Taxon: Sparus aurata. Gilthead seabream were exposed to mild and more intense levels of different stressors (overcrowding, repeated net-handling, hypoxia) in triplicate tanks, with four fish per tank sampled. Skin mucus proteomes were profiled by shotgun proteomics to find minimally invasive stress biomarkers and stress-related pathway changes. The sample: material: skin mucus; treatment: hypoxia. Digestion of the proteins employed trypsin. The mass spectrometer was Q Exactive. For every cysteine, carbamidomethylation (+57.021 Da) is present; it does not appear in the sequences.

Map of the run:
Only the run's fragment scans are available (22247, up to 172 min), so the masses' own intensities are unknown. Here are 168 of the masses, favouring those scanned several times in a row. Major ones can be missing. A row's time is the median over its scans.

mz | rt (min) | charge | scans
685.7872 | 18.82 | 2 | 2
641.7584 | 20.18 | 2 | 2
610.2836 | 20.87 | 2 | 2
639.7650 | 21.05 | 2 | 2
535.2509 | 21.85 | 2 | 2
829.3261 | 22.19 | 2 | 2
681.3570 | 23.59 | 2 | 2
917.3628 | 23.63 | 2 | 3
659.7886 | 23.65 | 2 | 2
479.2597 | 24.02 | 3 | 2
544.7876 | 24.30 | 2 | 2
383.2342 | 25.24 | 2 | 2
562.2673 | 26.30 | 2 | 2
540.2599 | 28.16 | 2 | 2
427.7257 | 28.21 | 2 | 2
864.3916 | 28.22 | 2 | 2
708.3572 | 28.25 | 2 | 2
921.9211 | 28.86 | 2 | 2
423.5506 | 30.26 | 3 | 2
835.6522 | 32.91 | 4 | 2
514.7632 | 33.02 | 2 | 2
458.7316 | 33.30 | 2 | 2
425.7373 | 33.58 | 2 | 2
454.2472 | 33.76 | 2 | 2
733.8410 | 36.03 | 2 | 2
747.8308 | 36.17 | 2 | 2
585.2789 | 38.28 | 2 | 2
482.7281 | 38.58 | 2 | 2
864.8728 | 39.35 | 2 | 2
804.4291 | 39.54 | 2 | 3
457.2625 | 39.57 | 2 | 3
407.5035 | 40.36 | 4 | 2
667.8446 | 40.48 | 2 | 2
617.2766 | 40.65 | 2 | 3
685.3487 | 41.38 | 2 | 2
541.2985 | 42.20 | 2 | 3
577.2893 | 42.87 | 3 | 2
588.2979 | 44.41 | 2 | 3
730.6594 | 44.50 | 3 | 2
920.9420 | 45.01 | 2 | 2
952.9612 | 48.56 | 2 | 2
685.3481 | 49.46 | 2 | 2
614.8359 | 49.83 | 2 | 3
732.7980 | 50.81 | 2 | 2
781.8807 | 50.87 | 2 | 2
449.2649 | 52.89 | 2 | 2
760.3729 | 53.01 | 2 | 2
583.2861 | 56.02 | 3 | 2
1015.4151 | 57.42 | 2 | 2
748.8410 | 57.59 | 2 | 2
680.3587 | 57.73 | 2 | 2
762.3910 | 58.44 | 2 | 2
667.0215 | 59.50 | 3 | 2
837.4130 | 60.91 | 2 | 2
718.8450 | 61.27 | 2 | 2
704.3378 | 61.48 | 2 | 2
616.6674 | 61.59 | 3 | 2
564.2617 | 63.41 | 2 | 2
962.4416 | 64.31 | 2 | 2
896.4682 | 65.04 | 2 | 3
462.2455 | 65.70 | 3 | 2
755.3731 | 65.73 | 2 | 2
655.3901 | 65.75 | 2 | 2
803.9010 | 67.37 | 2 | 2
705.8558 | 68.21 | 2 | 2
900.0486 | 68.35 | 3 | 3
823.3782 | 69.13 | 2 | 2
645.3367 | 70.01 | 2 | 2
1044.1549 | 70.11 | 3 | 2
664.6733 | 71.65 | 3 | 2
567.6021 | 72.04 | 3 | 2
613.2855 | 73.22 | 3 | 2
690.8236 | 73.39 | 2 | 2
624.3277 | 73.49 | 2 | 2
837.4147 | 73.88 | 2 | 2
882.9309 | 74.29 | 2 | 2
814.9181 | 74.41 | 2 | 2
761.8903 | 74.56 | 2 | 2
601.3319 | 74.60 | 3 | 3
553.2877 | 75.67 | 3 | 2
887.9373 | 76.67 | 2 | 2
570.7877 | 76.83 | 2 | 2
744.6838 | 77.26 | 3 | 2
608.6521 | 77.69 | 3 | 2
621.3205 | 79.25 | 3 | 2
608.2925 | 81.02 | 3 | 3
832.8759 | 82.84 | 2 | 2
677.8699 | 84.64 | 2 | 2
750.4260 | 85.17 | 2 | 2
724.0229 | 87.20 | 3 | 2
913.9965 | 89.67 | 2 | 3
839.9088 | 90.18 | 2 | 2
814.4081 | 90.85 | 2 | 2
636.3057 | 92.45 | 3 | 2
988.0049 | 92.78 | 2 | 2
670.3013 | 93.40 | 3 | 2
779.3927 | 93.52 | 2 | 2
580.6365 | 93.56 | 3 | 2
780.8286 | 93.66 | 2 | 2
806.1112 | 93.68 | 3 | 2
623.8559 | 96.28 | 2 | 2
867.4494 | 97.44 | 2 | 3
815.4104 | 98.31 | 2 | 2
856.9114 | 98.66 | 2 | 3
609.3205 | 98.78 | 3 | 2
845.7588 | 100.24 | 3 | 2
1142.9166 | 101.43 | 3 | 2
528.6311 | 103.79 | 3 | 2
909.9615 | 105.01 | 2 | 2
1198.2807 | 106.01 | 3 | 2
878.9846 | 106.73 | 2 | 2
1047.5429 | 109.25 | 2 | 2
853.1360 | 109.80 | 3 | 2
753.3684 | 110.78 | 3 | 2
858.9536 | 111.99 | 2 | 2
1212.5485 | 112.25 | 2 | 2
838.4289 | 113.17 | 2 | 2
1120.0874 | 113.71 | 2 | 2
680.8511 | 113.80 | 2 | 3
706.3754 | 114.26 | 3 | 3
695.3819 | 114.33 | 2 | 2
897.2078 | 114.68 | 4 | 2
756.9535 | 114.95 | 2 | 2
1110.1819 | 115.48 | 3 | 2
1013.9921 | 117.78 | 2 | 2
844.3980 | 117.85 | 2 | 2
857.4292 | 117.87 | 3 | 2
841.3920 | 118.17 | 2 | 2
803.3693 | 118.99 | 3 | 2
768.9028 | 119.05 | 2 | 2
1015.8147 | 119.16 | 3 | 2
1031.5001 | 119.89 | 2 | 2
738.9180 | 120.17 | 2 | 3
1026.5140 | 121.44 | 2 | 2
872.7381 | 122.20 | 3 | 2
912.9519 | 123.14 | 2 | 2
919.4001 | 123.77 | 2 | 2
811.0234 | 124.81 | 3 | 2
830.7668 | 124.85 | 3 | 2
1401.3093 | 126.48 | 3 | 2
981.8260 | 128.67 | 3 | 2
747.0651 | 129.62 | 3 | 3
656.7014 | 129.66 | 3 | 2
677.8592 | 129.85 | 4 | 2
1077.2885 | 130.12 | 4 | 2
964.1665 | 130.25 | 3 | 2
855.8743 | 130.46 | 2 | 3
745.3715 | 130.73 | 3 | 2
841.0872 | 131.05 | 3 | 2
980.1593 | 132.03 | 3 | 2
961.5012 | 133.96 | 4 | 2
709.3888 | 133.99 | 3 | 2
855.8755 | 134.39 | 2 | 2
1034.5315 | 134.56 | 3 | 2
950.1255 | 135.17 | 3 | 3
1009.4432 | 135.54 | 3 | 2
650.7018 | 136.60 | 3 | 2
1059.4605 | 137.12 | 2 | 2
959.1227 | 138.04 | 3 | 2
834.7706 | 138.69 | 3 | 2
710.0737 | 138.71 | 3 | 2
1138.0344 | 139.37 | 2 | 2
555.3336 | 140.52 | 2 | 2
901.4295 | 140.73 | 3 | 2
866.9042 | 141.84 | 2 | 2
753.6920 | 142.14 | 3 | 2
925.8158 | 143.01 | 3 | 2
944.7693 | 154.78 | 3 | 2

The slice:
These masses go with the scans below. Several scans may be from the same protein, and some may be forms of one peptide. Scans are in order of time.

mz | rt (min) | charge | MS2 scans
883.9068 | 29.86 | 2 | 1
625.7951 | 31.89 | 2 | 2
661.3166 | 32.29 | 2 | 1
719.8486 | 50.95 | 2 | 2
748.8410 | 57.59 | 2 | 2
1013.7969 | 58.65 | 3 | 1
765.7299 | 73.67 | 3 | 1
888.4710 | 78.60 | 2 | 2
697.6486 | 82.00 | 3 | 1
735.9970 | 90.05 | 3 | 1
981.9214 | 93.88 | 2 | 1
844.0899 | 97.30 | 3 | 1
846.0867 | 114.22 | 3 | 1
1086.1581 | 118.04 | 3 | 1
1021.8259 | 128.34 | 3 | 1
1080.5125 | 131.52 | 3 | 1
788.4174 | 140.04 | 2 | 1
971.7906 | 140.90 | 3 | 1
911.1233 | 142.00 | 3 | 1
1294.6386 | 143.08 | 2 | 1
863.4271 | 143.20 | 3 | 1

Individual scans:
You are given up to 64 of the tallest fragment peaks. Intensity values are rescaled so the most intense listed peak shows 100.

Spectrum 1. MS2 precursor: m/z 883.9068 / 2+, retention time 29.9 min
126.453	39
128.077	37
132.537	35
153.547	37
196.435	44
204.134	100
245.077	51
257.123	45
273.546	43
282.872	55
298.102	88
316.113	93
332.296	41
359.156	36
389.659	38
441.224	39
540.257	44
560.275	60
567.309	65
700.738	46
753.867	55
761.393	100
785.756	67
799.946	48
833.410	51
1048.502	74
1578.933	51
Rank 1: none found

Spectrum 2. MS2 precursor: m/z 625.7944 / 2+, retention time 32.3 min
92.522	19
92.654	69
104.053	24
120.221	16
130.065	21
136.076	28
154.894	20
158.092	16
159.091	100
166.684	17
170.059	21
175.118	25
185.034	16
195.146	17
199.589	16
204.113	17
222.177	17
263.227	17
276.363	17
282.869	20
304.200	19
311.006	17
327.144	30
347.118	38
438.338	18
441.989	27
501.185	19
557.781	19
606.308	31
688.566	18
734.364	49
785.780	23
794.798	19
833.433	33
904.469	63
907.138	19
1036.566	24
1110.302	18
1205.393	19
Rank 1: WCAVGATETQK
How sure: 90%
Other contenders: none found
Assignments:
92.522	19	?
92.654	69	?
104.053	24	?
120.221	16	?
130.065	21	?
136.076	28	?
154.894	20	?
158.092	16	?
159.091	100	imm. W
166.684	17	?
170.059	21	?
175.118	25	?
185.034	16	?
195.146	17	?
199.589	16	?
204.113	17	?
222.177	17	?
263.227	17	?
276.363	17	?
282.869	20	?
304.200	19	?
311.006	17	?
327.144	30	?
347.118	38	b2
438.338	18	?
441.989	27	?
501.185	19	?
557.781	19	?
606.308	31	y5
688.566	18	?
734.364	49	y7
785.780	23	?
794.798	19	?
833.433	33	y8
904.469	63	y9
907.138	19	?
1036.566	24	?
1110.302	18	?
1205.393	19	?

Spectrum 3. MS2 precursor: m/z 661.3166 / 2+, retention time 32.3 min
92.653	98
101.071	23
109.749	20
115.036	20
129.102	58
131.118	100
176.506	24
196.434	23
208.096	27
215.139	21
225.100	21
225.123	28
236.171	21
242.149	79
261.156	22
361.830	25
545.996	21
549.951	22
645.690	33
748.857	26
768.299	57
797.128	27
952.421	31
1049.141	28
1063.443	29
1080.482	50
Rank 1: LQQALCESMNK
How sure: 90%
Other contenders: none found
Assignments:
92.653	98	?
101.071	23	imm. Q
109.749	20	?
115.036	20	?
129.102	58	y1-18
131.118	100	?
176.506	24	?
196.434	23	?
208.096	27	?
215.139	21	?
225.100	21	?
225.123	28	b2-17
236.171	21	?
242.149	79	b2
261.156	22	y2
361.830	25	?
545.996	21	?
549.951	22	?
645.690	33	?
748.857	26	?
768.299	57	y6
797.128	27	?
952.421	31	y8
1049.141	28	?
1063.443	29	y9-17
1080.482	50	y9

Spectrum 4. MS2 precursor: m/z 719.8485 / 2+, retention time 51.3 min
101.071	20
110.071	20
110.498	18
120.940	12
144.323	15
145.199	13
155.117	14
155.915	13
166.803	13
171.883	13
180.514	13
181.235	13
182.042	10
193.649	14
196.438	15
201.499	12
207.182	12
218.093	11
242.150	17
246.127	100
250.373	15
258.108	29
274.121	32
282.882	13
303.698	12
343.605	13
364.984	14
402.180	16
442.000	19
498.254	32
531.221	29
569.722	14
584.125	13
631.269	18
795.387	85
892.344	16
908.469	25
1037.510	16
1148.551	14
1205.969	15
Rank 1: CLQEIPAETSYK
How sure: 90%
Other contenders: none found
Assignments:
101.071	20	imm. Q
110.071	20	?
110.498	18	?
120.940	12	?
144.323	15	?
145.199	13	?
155.117	14	?
155.915	13	?
166.803	13	?
171.883	13	?
180.514	13	?
181.235	13	?
182.042	10	?
193.649	14	?
196.438	15	?
201.499	12	?
207.182	12	?
218.093	11	?
242.150	17	internal LQ
246.127	100	a2
250.373	15	?
258.108	29	internal QE
274.121	32	b2
282.882	13	?
303.698	12	?
343.605	13	?
364.984	14	?
402.180	16	b3
442.000	19	?
498.254	32	y4
531.221	29	b4
569.722	14	?
584.125	13	?
631.269	18	?
795.387	85	y7
892.344	16	?
908.469	25	y8
1037.510	16	y9
1148.551	14	y10-17
1205.969	15	?

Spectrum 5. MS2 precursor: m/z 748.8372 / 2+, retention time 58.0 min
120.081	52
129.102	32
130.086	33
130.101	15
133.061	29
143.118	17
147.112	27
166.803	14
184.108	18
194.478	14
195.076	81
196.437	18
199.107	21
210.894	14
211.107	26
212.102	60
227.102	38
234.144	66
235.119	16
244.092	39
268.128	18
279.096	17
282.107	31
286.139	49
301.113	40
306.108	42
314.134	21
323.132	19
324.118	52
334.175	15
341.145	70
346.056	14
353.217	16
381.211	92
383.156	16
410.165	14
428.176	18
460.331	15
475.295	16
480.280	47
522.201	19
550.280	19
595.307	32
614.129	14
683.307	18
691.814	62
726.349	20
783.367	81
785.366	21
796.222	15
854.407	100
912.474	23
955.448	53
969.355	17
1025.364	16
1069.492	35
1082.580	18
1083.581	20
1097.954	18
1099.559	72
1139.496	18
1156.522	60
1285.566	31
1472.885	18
Rank 1: NPESNTAGMDVFSK
How sure: 99%
Other contenders: none found
Assignments:
120.081	52	imm. F
129.102	32	y1-18
130.086	33	y1-17
130.101	15	?
133.061	29	?
143.118	17	?
147.112	27	y1
166.803	14	?
184.108	18	a2
194.478	14	?
195.076	81	b2-17
196.437	18	?
199.107	21	internal PE-28
210.894	14	?
211.107	26	?
212.102	60	b2
227.102	38	internal PE
234.144	66	y2
235.119	16	?
244.092	39	?
268.128	18	?
279.096	17	?
282.107	31	?
286.139	49	?
301.113	40	?
306.108	42	?
314.134	21	internal PES
323.132	19	b3-18
324.118	52	b3-17
334.175	15	internal VFS
341.145	70	b3
346.056	14	?
353.217	16	?
381.211	92	y3
383.156	16	?
410.165	14	b4-18
428.176	18	b4
460.331	15	?
475.295	16	?
480.280	47	y4
522.201	19	?
550.280	19	?
595.307	32	y5
614.129	14	?
683.307	18	y13-17(2+)
691.814	62	y13(2+)
726.349	20	y6
783.367	81	y7
785.366	21	?
796.222	15	?
854.407	100	y8
912.474	23	?
955.448	53	y9
969.355	17	?
1025.364	16	?
1069.492	35	y10
1082.580	18	?
1083.581	20	?
1097.954	18	?
1099.559	72	?
1139.496	18	y11-17
1156.522	60	y11
1285.566	31	y12
1472.885	18	?

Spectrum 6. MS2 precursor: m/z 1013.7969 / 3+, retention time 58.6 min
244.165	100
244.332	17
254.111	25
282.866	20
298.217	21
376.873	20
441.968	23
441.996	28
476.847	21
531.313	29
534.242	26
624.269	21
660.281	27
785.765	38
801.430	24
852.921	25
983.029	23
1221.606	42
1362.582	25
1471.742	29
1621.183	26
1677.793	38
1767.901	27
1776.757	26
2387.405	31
Rank 1: EKSEDAPSTAVSCPTEESTTMQAATSVPK
How sure: 60%
Other contenders: none found
Assignments:
244.165	100	y2
244.332	17	?
254.111	25	?
282.866	20	?
298.217	21	?
376.873	20	?
441.968	23	?
441.996	28	?
476.847	21	?
531.313	29	y5
534.242	26	?
624.269	21	?
660.281	27	b6
785.765	38	?
801.430	24	?
852.921	25	?
983.029	23	?
1221.606	42	y12
1362.582	25	b13
1471.742	29	?
1621.183	26	?
1677.793	38	y16
1767.901	27	?
1776.757	26	?
2387.405	31	?

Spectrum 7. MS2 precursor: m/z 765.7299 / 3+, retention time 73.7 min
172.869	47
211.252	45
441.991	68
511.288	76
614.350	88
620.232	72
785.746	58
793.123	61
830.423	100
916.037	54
Rank 1: KPEGVPNVESSEVITDPEQLK
How sure: 60%
Other contenders: none found
Assignments:
172.869	47	?
211.252	45	?
441.991	68	?
511.288	76	b5
614.350	88	y5
620.232	72	?
785.746	58	?
793.123	61	?
830.423	100	y7
916.037	54	?

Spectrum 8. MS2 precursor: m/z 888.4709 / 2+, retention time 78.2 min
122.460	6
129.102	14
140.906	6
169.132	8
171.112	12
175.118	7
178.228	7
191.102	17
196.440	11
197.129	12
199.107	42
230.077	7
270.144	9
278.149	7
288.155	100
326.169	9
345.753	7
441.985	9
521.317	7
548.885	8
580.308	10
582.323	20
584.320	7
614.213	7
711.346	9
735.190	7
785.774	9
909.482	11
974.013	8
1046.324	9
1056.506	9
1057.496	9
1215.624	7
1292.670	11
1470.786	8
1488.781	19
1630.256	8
Rank 1: GAKPEVPVMPQGTPVPTA
How sure: 90%
Other contenders: none found
Assignments:
122.460	6	?
129.102	14	?
140.906	6	?
169.132	8	internal VP-28
171.112	12	internal TP-28
175.118	7	?
178.228	7	?
191.102	17	y2
196.440	11	?
197.129	12	internal VP
199.107	42	internal TP
230.077	7	?
270.144	9	y3-18
278.149	7	?
288.155	100	y3
326.169	9	internal PEV
345.753	7	?
441.985	9	?
521.317	7	?
548.885	8	?
580.308	10	internal PQGTPV
582.323	20	b6
584.320	7	?
614.213	7	?
711.346	9	?
735.190	7	?
785.774	9	?
909.482	11	b9
974.013	8	?
1046.324	9	?
1056.506	9	?
1057.496	9	?
1215.624	7	?
1292.670	11	b13
1470.786	8	b15-18
1488.781	19	b15
1630.256	8	?

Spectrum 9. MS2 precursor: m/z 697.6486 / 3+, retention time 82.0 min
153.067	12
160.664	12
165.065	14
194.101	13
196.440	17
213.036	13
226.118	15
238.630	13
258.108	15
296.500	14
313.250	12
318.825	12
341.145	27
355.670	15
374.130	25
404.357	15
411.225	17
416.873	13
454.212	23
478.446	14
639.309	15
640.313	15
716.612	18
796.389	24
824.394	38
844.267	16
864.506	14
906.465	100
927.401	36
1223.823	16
Rank 1: KFFSEGCAPGADPSSVFCK
How sure: 90%
Other contenders: none found
Assignments:
153.067	12	?
160.664	12	?
165.065	14	?
194.101	13	?
196.440	17	?
213.036	13	?
226.118	15	internal APG
238.630	13	?
258.108	15	?
296.500	14	?
313.250	12	?
318.825	12	?
341.145	27	internal PGAD
355.670	15	?
374.130	25	?
404.357	15	?
411.225	17	?
416.873	13	?
454.212	23	y3
478.446	14	?
639.309	15	b5
640.313	15	y5
716.612	18	?
796.389	24	?
824.394	38	y7
844.267	16	?
864.506	14	?
906.465	100	?
927.401	36	b8
1223.823	16	?

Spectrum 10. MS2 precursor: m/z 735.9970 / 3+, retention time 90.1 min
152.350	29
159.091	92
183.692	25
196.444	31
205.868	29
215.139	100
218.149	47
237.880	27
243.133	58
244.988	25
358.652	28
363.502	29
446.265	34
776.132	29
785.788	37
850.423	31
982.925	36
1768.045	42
Rank 1: IEWMESHQDAELEDFQAK
How sure: 60%
Other contenders: none found
Assignments:
152.350	29	?
159.091	92	imm. W
183.692	25	?
196.444	31	?
205.868	29	?
215.139	100	a2
218.149	47	y2
237.880	27	?
243.133	58	b2
244.988	25	?
358.652	28	?
363.502	29	?
446.265	34	?
776.132	29	?
785.788	37	?
850.423	31	y7
982.925	36	?
1768.045	42	?

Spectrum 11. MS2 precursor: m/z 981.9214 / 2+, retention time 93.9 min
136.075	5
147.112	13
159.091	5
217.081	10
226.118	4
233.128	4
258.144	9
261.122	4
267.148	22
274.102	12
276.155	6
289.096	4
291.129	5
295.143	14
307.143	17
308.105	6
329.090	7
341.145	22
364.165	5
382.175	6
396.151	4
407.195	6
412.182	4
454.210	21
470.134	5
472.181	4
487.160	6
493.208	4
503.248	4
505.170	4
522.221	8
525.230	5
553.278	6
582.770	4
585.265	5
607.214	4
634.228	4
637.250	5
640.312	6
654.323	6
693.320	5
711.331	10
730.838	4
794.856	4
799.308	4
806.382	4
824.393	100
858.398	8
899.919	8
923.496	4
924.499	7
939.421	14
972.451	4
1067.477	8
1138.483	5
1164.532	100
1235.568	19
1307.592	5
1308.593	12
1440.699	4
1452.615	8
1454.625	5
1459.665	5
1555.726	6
Relative to scan 9, this peptide measures about 128.10 Da lighter. Shared peaks include scan 9's y3, y5 and y7. Moved by the same mass: scan 9's b8 to 799.308 (b7 here).
Rank 1: FFSEGCAPGADPSSVFCK
How sure: 99%
Other contenders: none found
Assignments:
136.075	5	?
147.112	13	y1
159.091	5	?
217.081	10	internal SE
226.118	4	internal APG
233.128	4	?
258.144	9	?
261.122	4	?
267.148	22	a2
274.102	12	internal SEG
276.155	6	?
289.096	4	internal GCA
291.129	5	?
295.143	14	b2
307.143	17	y2
308.105	6	internal FC
329.090	7	?
341.145	22	internal PGAD
364.165	5	b3-18
382.175	6	b3
396.151	4	?
407.195	6	?
412.182	4	?
454.210	21	y3
470.134	5	?
472.181	4	?
487.160	6	?
493.208	4	b4-18
503.248	4	?
505.170	4	?
522.221	8	?
525.230	5	internal PGADPS
553.278	6	y4
582.770	4	y11(2+)
585.265	5	?
607.214	4	?
634.228	4	?
637.250	5	?
640.312	6	y5
654.323	6	?
693.320	5	?
711.331	10	?
730.838	4	?
794.856	4	?
799.308	4	b7
806.382	4	y7-18
824.393	100	y7
858.398	8	?
899.919	8	?
923.496	4	?
924.499	7	?
939.421	14	y8
972.451	4	?
1067.477	8	y10
1138.483	5	?
1164.532	100	y11
1235.568	19	y12
1307.592	5	?
1308.593	12	?
1440.699	4	?
1452.615	8	y14
1454.625	5	?
1459.665	5	?
1555.726	6	?

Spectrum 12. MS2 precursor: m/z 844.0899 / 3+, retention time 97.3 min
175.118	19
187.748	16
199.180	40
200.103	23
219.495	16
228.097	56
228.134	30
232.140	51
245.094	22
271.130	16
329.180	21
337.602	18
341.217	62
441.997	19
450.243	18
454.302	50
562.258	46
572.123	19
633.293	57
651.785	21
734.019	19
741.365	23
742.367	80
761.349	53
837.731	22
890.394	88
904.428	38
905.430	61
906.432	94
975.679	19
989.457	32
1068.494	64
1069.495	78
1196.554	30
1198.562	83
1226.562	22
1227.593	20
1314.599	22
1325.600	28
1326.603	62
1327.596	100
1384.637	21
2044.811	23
Rank 1: LLNLLSQAQTASGPM(+15.99)VEQASQDGR
How sure: 90%
Other contenders: none found
Assignments:
175.118	19	y1
187.748	16	?
199.180	40	a2
200.103	23	?
219.495	16	?
228.097	56	?
228.134	30	?
232.140	51	y2
245.094	22	?
271.130	16	?
329.180	21	internal LSQ
337.602	18	?
341.217	62	b3
441.997	19	?
450.243	18	?
454.302	50	b4
562.258	46	y5
572.123	19	?
633.293	57	y6
651.785	21	?
734.019	19	?
741.365	23	?
742.367	80	?
761.349	53	y7
837.731	22	?
890.394	88	y8
904.428	38	?
905.430	61	?
906.432	94	?
975.679	19	?
989.457	32	y9
1068.494	64	?
1069.495	78	?
1196.554	30	?
1198.562	83	?
1226.562	22	?
1227.593	20	?
1314.599	22	?
1325.600	28	?
1326.603	62	?
1327.596	100	?
1384.637	21	y14-64
2044.811	23	?

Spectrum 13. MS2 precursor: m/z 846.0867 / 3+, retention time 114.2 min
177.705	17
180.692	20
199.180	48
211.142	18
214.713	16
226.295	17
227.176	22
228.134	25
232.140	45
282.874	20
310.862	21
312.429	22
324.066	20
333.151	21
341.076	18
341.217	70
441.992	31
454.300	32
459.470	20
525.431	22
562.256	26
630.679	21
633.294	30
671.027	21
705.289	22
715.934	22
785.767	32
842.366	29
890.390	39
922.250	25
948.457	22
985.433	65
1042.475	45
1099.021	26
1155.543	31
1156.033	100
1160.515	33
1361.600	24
Rank 1: no peptide assigned

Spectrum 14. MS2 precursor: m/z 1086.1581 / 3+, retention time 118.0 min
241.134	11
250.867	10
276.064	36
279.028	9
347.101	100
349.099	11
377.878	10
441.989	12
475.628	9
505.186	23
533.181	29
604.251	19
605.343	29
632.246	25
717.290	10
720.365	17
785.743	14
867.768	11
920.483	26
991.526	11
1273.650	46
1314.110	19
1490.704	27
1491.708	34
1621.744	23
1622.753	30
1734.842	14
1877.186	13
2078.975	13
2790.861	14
Rank 1: CDAWVINSMTESGAIMGCPNAATVDGCLKK
How sure: 90%
Other contenders: none found
Assignments:
241.134	11	?
250.867	10	?
276.064	36	b2
279.028	9	?
347.101	100	b3
349.099	11	internal MGC
377.878	10	?
441.989	12	?
475.628	9	?
505.186	23	a4
533.181	29	b4
604.251	19	a5
605.343	29	y5
632.246	25	b5
717.290	10	?
720.365	17	y6
785.743	14	?
867.768	11	?
920.483	26	y8
991.526	11	y9
1273.650	46	y12
1314.110	19	?
1490.704	27	y14
1491.708	34	y14 M+1
1621.744	23	y15
1622.753	30	y15 M+1
1734.842	14	y16
1877.186	13	?
2078.975	13	y20
2790.861	14	?

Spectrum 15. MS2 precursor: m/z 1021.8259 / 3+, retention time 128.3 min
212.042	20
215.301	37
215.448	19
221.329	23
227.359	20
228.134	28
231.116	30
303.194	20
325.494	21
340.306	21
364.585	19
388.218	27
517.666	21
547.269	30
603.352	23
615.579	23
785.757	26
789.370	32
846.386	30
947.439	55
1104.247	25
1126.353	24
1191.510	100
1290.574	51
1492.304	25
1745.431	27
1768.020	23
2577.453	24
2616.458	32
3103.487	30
Rank 1: MVVTSLLNETGCQVQLVDETGGGQDDLGK
How sure: 90%
Other contenders: none found
Assignments:
212.042	20	?
215.301	37	?
215.448	19	?
221.329	23	?
227.359	20	?
228.134	28	?
231.116	30	b2
303.194	20	?
325.494	21	?
340.306	21	?
364.585	19	?
388.218	27	?
517.666	21	?
547.269	30	y5
603.352	23	?
615.579	23	?
785.757	26	?
789.370	32	y8
846.386	30	y9
947.439	55	y10
1104.247	25	?
1126.353	24	?
1191.510	100	y12
1290.574	51	y13
1492.304	25	?
1745.431	27	?
1768.020	23	?
2577.453	24	?
2616.458	32	?
3103.487	30	?

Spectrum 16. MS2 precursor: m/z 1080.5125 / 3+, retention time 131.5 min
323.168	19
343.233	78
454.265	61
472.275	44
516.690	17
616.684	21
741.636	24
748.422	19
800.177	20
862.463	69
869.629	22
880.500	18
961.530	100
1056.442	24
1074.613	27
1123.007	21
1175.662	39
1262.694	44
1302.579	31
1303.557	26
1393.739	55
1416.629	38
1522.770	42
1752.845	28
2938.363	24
Rank 1: KPNSDEGTASSEVNATEEMSTLVNYIEPVK
How sure: 90%
Other contenders: none found
Assignments:
323.168	19	b3-17
343.233	78	y3
454.265	61	y4-18
472.275	44	y4
516.690	17	?
616.684	21	?
741.636	24	?
748.422	19	y6
800.177	20	?
862.463	69	y7
869.629	22	?
880.500	18	?
961.530	100	y8
1056.442	24	?
1074.613	27	y9
1123.007	21	?
1175.662	39	y10
1262.694	44	y11
1302.579	31	b13
1303.557	26	?
1393.739	55	y12
1416.629	38	b14
1522.770	42	y13
1752.845	28	y15
2938.363	24	?

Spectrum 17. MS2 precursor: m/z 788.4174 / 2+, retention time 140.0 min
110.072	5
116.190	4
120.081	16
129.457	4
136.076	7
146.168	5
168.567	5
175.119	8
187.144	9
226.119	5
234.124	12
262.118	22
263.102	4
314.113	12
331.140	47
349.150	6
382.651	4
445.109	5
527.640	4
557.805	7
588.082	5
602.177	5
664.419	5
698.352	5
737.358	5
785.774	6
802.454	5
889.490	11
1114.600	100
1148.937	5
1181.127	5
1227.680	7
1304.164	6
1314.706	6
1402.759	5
Rank 1: NFSIPQSLTNLWR
How sure: 99%
Other contenders: none found
Assignments:
110.072	5	?
116.190	4	?
120.081	16	imm. F
129.457	4	?
136.076	7	?
146.168	5	?
168.567	5	?
175.119	8	y1
187.144	9	?
226.119	5	internal PQ
234.124	12	a2
262.118	22	b2
263.102	4	?
314.113	12	?
331.140	47	b3-18
349.150	6	b3
382.651	4	?
445.109	5	?
527.640	4	?
557.805	7	y9(2+)
588.082	5	?
602.177	5	?
664.419	5	?
698.352	5	?
737.358	5	?
785.774	6	?
802.454	5	y6
889.490	11	y7
1114.600	100	y9
1148.937	5	?
1181.127	5	?
1227.680	7	y10
1304.164	6	?
1314.706	6	y11
1402.759	5	?

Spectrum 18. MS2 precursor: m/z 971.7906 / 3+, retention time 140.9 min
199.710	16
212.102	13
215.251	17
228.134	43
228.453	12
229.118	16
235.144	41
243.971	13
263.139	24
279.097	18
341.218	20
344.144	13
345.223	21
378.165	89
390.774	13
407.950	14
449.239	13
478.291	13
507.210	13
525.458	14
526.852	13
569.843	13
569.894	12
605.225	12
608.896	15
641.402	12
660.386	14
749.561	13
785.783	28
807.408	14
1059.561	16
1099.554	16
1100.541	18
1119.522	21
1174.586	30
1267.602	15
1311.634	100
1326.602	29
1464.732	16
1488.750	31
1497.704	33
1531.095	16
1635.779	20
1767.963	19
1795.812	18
Rank 1: VYDVEATDLLCHWPDTYNFINTAR
How sure: 60%
Other contenders: none found
Assignments:
199.710	16	?
212.102	13	?
215.251	17	?
228.134	43	?
228.453	12	?
229.118	16	?
235.144	41	a2
243.971	13	?
263.139	24	b2
279.097	18	?
341.218	20	?
344.144	13	internal DVE
345.223	21	?
378.165	89	b3
390.774	13	?
407.950	14	?
449.239	13	?
478.291	13	?
507.210	13	internal YDVE
525.458	14	?
526.852	13	?
569.843	13	?
569.894	12	?
605.225	12	?
608.896	15	?
641.402	12	?
660.386	14	?
749.561	13	?
785.783	28	?
807.408	14	?
1059.561	16	?
1099.554	16	y9
1100.541	18	?
1119.522	21	?
1174.586	30	?
1267.602	15	?
1311.634	100	y11
1326.602	29	?
1464.732	16	?
1488.750	31	?
1497.704	33	y12
1531.095	16	?
1635.779	20	?
1767.963	19	?
1795.812	18	?
Another precursor seems to contribute: LNIISNLDCVNEVIGIR, 2+, precursor 971.53. Ions: b2 228.134, b3 341.218, y3 345.223, y9 1059.561, y10 1174.586, y13 1488.750

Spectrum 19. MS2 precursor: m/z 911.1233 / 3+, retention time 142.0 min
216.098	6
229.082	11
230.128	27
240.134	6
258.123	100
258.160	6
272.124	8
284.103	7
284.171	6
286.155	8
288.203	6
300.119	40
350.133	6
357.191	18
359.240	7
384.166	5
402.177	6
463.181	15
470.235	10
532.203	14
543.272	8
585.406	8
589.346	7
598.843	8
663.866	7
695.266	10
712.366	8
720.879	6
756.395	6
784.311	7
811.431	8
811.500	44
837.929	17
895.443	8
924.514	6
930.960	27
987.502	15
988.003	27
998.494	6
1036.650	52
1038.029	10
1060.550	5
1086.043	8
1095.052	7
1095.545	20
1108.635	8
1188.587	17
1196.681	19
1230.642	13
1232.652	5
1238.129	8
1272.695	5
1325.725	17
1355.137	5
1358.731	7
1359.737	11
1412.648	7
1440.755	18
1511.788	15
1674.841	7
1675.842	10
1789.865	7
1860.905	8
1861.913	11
Rank 1: AWVWNTLADYADECPKPELLAIR
How sure: 99%
Other contenders: none found
Assignments:
216.098	6	internal NT
229.082	11	?
230.128	27	a2
240.134	6	?
258.123	100	b2
258.160	6	internal WV-28
272.124	8	?
284.103	7	?
284.171	6	?
286.155	8	internal WV
288.203	6	y2
300.119	40	?
350.133	6	internal ADY
357.191	18	b3
359.240	7	y3
384.166	5	internal WNT-18
402.177	6	internal WNT
463.181	15	?
470.235	10	?
532.203	14	?
543.272	8	b4
585.406	8	y5
589.346	7	?
598.843	8	y10(2+)
663.866	7	?
695.266	10	?
712.366	8	y12-17(2+)
720.879	6	y12(2+)
756.395	6	y13(2+)
784.311	7	?
811.431	8	?
811.500	44	y7
837.929	17	y14(2+)
895.443	8	y15(2+)
924.514	6	?
930.960	27	y16(2+)
987.502	15	y17(2+)
988.003	27	y17(2+) M+1
998.494	6	?
1036.650	52	y9
1038.029	10	y18(2+)
1060.550	5	?
1086.043	8	y19-18(2+)
1095.052	7	y19(2+)
1095.545	20	?
1108.635	8	?
1188.587	17	?
1196.681	19	y10
1230.642	13	?
1232.652	5	?
1238.129	8	?
1272.695	5	?
1325.725	17	y11
1355.137	5	?
1358.731	7	?
1359.737	11	?
1412.648	7	?
1440.755	18	y12
1511.788	15	y13
1674.841	7	y14
1675.842	10	y14 M+1
1789.865	7	y15
1860.905	8	y16
1861.913	11	y16 M+1

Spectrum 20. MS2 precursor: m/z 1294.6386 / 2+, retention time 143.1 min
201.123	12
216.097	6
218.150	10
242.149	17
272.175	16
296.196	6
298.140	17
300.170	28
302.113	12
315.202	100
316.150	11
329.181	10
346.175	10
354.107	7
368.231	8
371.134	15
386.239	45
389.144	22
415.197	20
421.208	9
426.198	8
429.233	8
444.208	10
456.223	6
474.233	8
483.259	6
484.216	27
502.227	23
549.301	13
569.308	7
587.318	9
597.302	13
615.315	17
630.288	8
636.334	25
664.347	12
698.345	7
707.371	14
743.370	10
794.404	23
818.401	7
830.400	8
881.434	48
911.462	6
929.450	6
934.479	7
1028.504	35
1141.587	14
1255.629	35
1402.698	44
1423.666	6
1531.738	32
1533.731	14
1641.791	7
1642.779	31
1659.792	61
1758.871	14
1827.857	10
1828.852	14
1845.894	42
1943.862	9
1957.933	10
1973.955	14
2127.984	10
Rank 1: IWDSLQSVQEFNLFSSASYAPAK
How sure: 99%
Other contenders: none found
Assignments:
201.123	12	y2-17
216.097	6	internal QS
218.150	10	y2
242.149	17	internal LQ
272.175	16	a2
296.196	6	?
298.140	17	internal DSL-18
300.170	28	b2
302.113	12	internal WD
315.202	100	y3
316.150	11	internal DSL
329.181	10	internal SLQ
346.175	10	?
354.107	7	?
368.231	8	y4-18
371.134	15	internal WDS-18
386.239	45	y4
389.144	22	internal WDS
415.197	20	b3
421.208	9	?
426.198	8	?
429.233	8	?
444.208	10	internal DSLQ
456.223	6	?
474.233	8	a4
483.259	6	?
484.216	27	b4-18
502.227	23	b4
549.301	13	y5
569.308	7	?
587.318	9	a5
597.302	13	b5-18
615.315	17	b5
630.288	8	?
636.334	25	y6
664.347	12	?
698.345	7	?
707.371	14	y7
743.370	10	b6
794.404	23	y8
818.401	7	?
830.400	8	b7
881.434	48	y9
911.462	6	b8-18
929.450	6	?
934.479	7	?
1028.504	35	y10
1141.587	14	y11
1255.629	35	y12
1402.698	44	y13
1423.666	6	?
1531.738	32	y14
1533.731	14	?
1641.791	7	y15-18
1642.779	31	y15-17
1659.792	61	y15
1758.871	14	y16
1827.857	10	?
1828.852	14	?
1845.894	42	y17
1943.862	9	?
1957.933	10	?
1973.955	14	y18
2127.984	10	?

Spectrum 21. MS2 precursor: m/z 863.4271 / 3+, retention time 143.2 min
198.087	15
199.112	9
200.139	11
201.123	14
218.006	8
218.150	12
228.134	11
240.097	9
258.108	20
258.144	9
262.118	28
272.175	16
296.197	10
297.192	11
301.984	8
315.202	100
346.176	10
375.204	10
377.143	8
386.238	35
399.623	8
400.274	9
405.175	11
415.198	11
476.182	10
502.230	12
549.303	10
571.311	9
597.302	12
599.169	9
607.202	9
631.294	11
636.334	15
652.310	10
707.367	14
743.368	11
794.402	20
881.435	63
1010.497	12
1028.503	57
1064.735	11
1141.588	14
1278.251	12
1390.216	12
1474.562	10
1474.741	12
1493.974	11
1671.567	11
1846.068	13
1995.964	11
The same neutral mass as scan 20, in a different charge state and at about the same time. Recurring here: that scan's y4, y5, y6, y7, y8, y9, y10 and y11.
Rank 1: IWDSLQSVQEFNLFSSASYAPAK
How sure: 99%
Other contenders: none found
Assignments:
198.087	15	?
199.112	9	?
200.139	11	y2-18
201.123	14	y2-17
218.006	8	?
218.150	12	y2
228.134	11	internal VQ
240.097	9	internal QE-18
258.108	20	internal QE
258.144	9	?
262.118	28	internal FN
272.175	16	a2
296.197	10	?
297.192	11	y3-18
301.984	8	?
315.202	100	y3
346.176	10	?
375.204	10	internal FNL
377.143	8	?
386.238	35	y4
399.623	8	?
400.274	9	?
405.175	11	internal QEF
415.198	11	b3
476.182	10	?
502.230	12	b4
549.303	10	y5
571.311	9	?
597.302	12	b5-18
599.169	9	?
607.202	9	?
631.294	11	?
636.334	15	y6
652.310	10	?
707.367	14	y7
743.368	11	b6
794.402	20	y8
881.435	63	y9
1010.497	12	y10-18
1028.503	57	y10
1064.735	11	?
1141.588	14	y11
1278.251	12	?
1390.216	12	?
1474.562	10	?
1474.741	12	?
1493.974	11	?
1671.567	11	?
1846.068	13	?
1995.964	11	?

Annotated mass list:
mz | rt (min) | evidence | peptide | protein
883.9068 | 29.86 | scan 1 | unlabelled | -
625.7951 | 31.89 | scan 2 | WCAVGATETQK | Serotransferrin (F2YLA1)
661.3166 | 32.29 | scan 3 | LQQALCESMNK | parp14rs1
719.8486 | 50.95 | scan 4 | CLQEIPAETSYK | Serotransferrin (F2YLA1)
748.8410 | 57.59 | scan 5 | NPESNTAGMDVFSK | CLIC1
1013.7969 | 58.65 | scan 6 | EKSEDAPSTAVSCPTEESTTMQAATSVPK (uncertain) | EIF4G1, if the peptide is right
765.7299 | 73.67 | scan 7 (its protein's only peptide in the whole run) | KPEGVPNVESSEVITDPEQLK (uncertain) | DGKA, if the peptide is right (rests on one peptide)
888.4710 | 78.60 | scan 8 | GAKPEVPVMPQGTPVPTA | rps3
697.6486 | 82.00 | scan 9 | KFFSEGCAPGADPSSVFCK | Serotransferrin (F2YLA1)
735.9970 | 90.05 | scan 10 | IEWMESHQDAELEDFQAK (uncertain) | HSPA5, if the peptide is right
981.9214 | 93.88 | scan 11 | FFSEGCAPGADPSSVFCK | Serotransferrin (F2YLA1)
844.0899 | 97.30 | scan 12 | LLNLLSQAQTASGPM(+15.99)VEQASQDGR | apoa2
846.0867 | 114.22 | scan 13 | unlabelled | -
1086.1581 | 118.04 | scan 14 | CDAWVINSMTESGAIMGCPNAATVDGCLKK | Serotransferrin (F2YLA1)
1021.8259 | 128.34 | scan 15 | MVVTSLLNETGCQVQLVDETGGGQDDLGK | parp14rs1
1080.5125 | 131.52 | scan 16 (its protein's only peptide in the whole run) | KPNSDEGTASSEVNATEEMSTLVNYIEPVK | PLCB3 (rests on one peptide)
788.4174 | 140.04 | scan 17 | NFSIPQSLTNLWR | CLIC1
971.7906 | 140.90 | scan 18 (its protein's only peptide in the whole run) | VYDVEATDLLCHWPDTYNFINTAR (uncertain) | SSH3, if the peptide is right (rests on one peptide)
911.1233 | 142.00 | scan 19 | AWVWNTLADYADECPKPELLAIR | ranbp1
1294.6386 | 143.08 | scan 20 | IWDSLQSVQEFNLFSSASYAPAK | Serotransferrin (F2YLA1)
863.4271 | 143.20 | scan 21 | IWDSLQSVQEFNLFSSASYAPAK | Serotransferrin (F2YLA1)

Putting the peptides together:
- Scans 2, 4, 9, 11, 14, 20 and 21: 6 peptides of Serotransferrin (Tf, F2YLA1). These scans cover residues 270-292, 342-382, 480-498 and 643-654 of its 691 residues.
- Scans 3 and 15: 2 peptides of Poly [ADP-ribose] polymerase (parp14rs1, A0A671VZ19). These scans cover residues 435-445 and 741-769 of its 1783 residues.
- Scans 5 and 17: 2 peptides of Chloride intracellular channel protein (CLIC1, A0A671WYM6). These scans cover residues 101-114 and 197-209 of its 244 residues.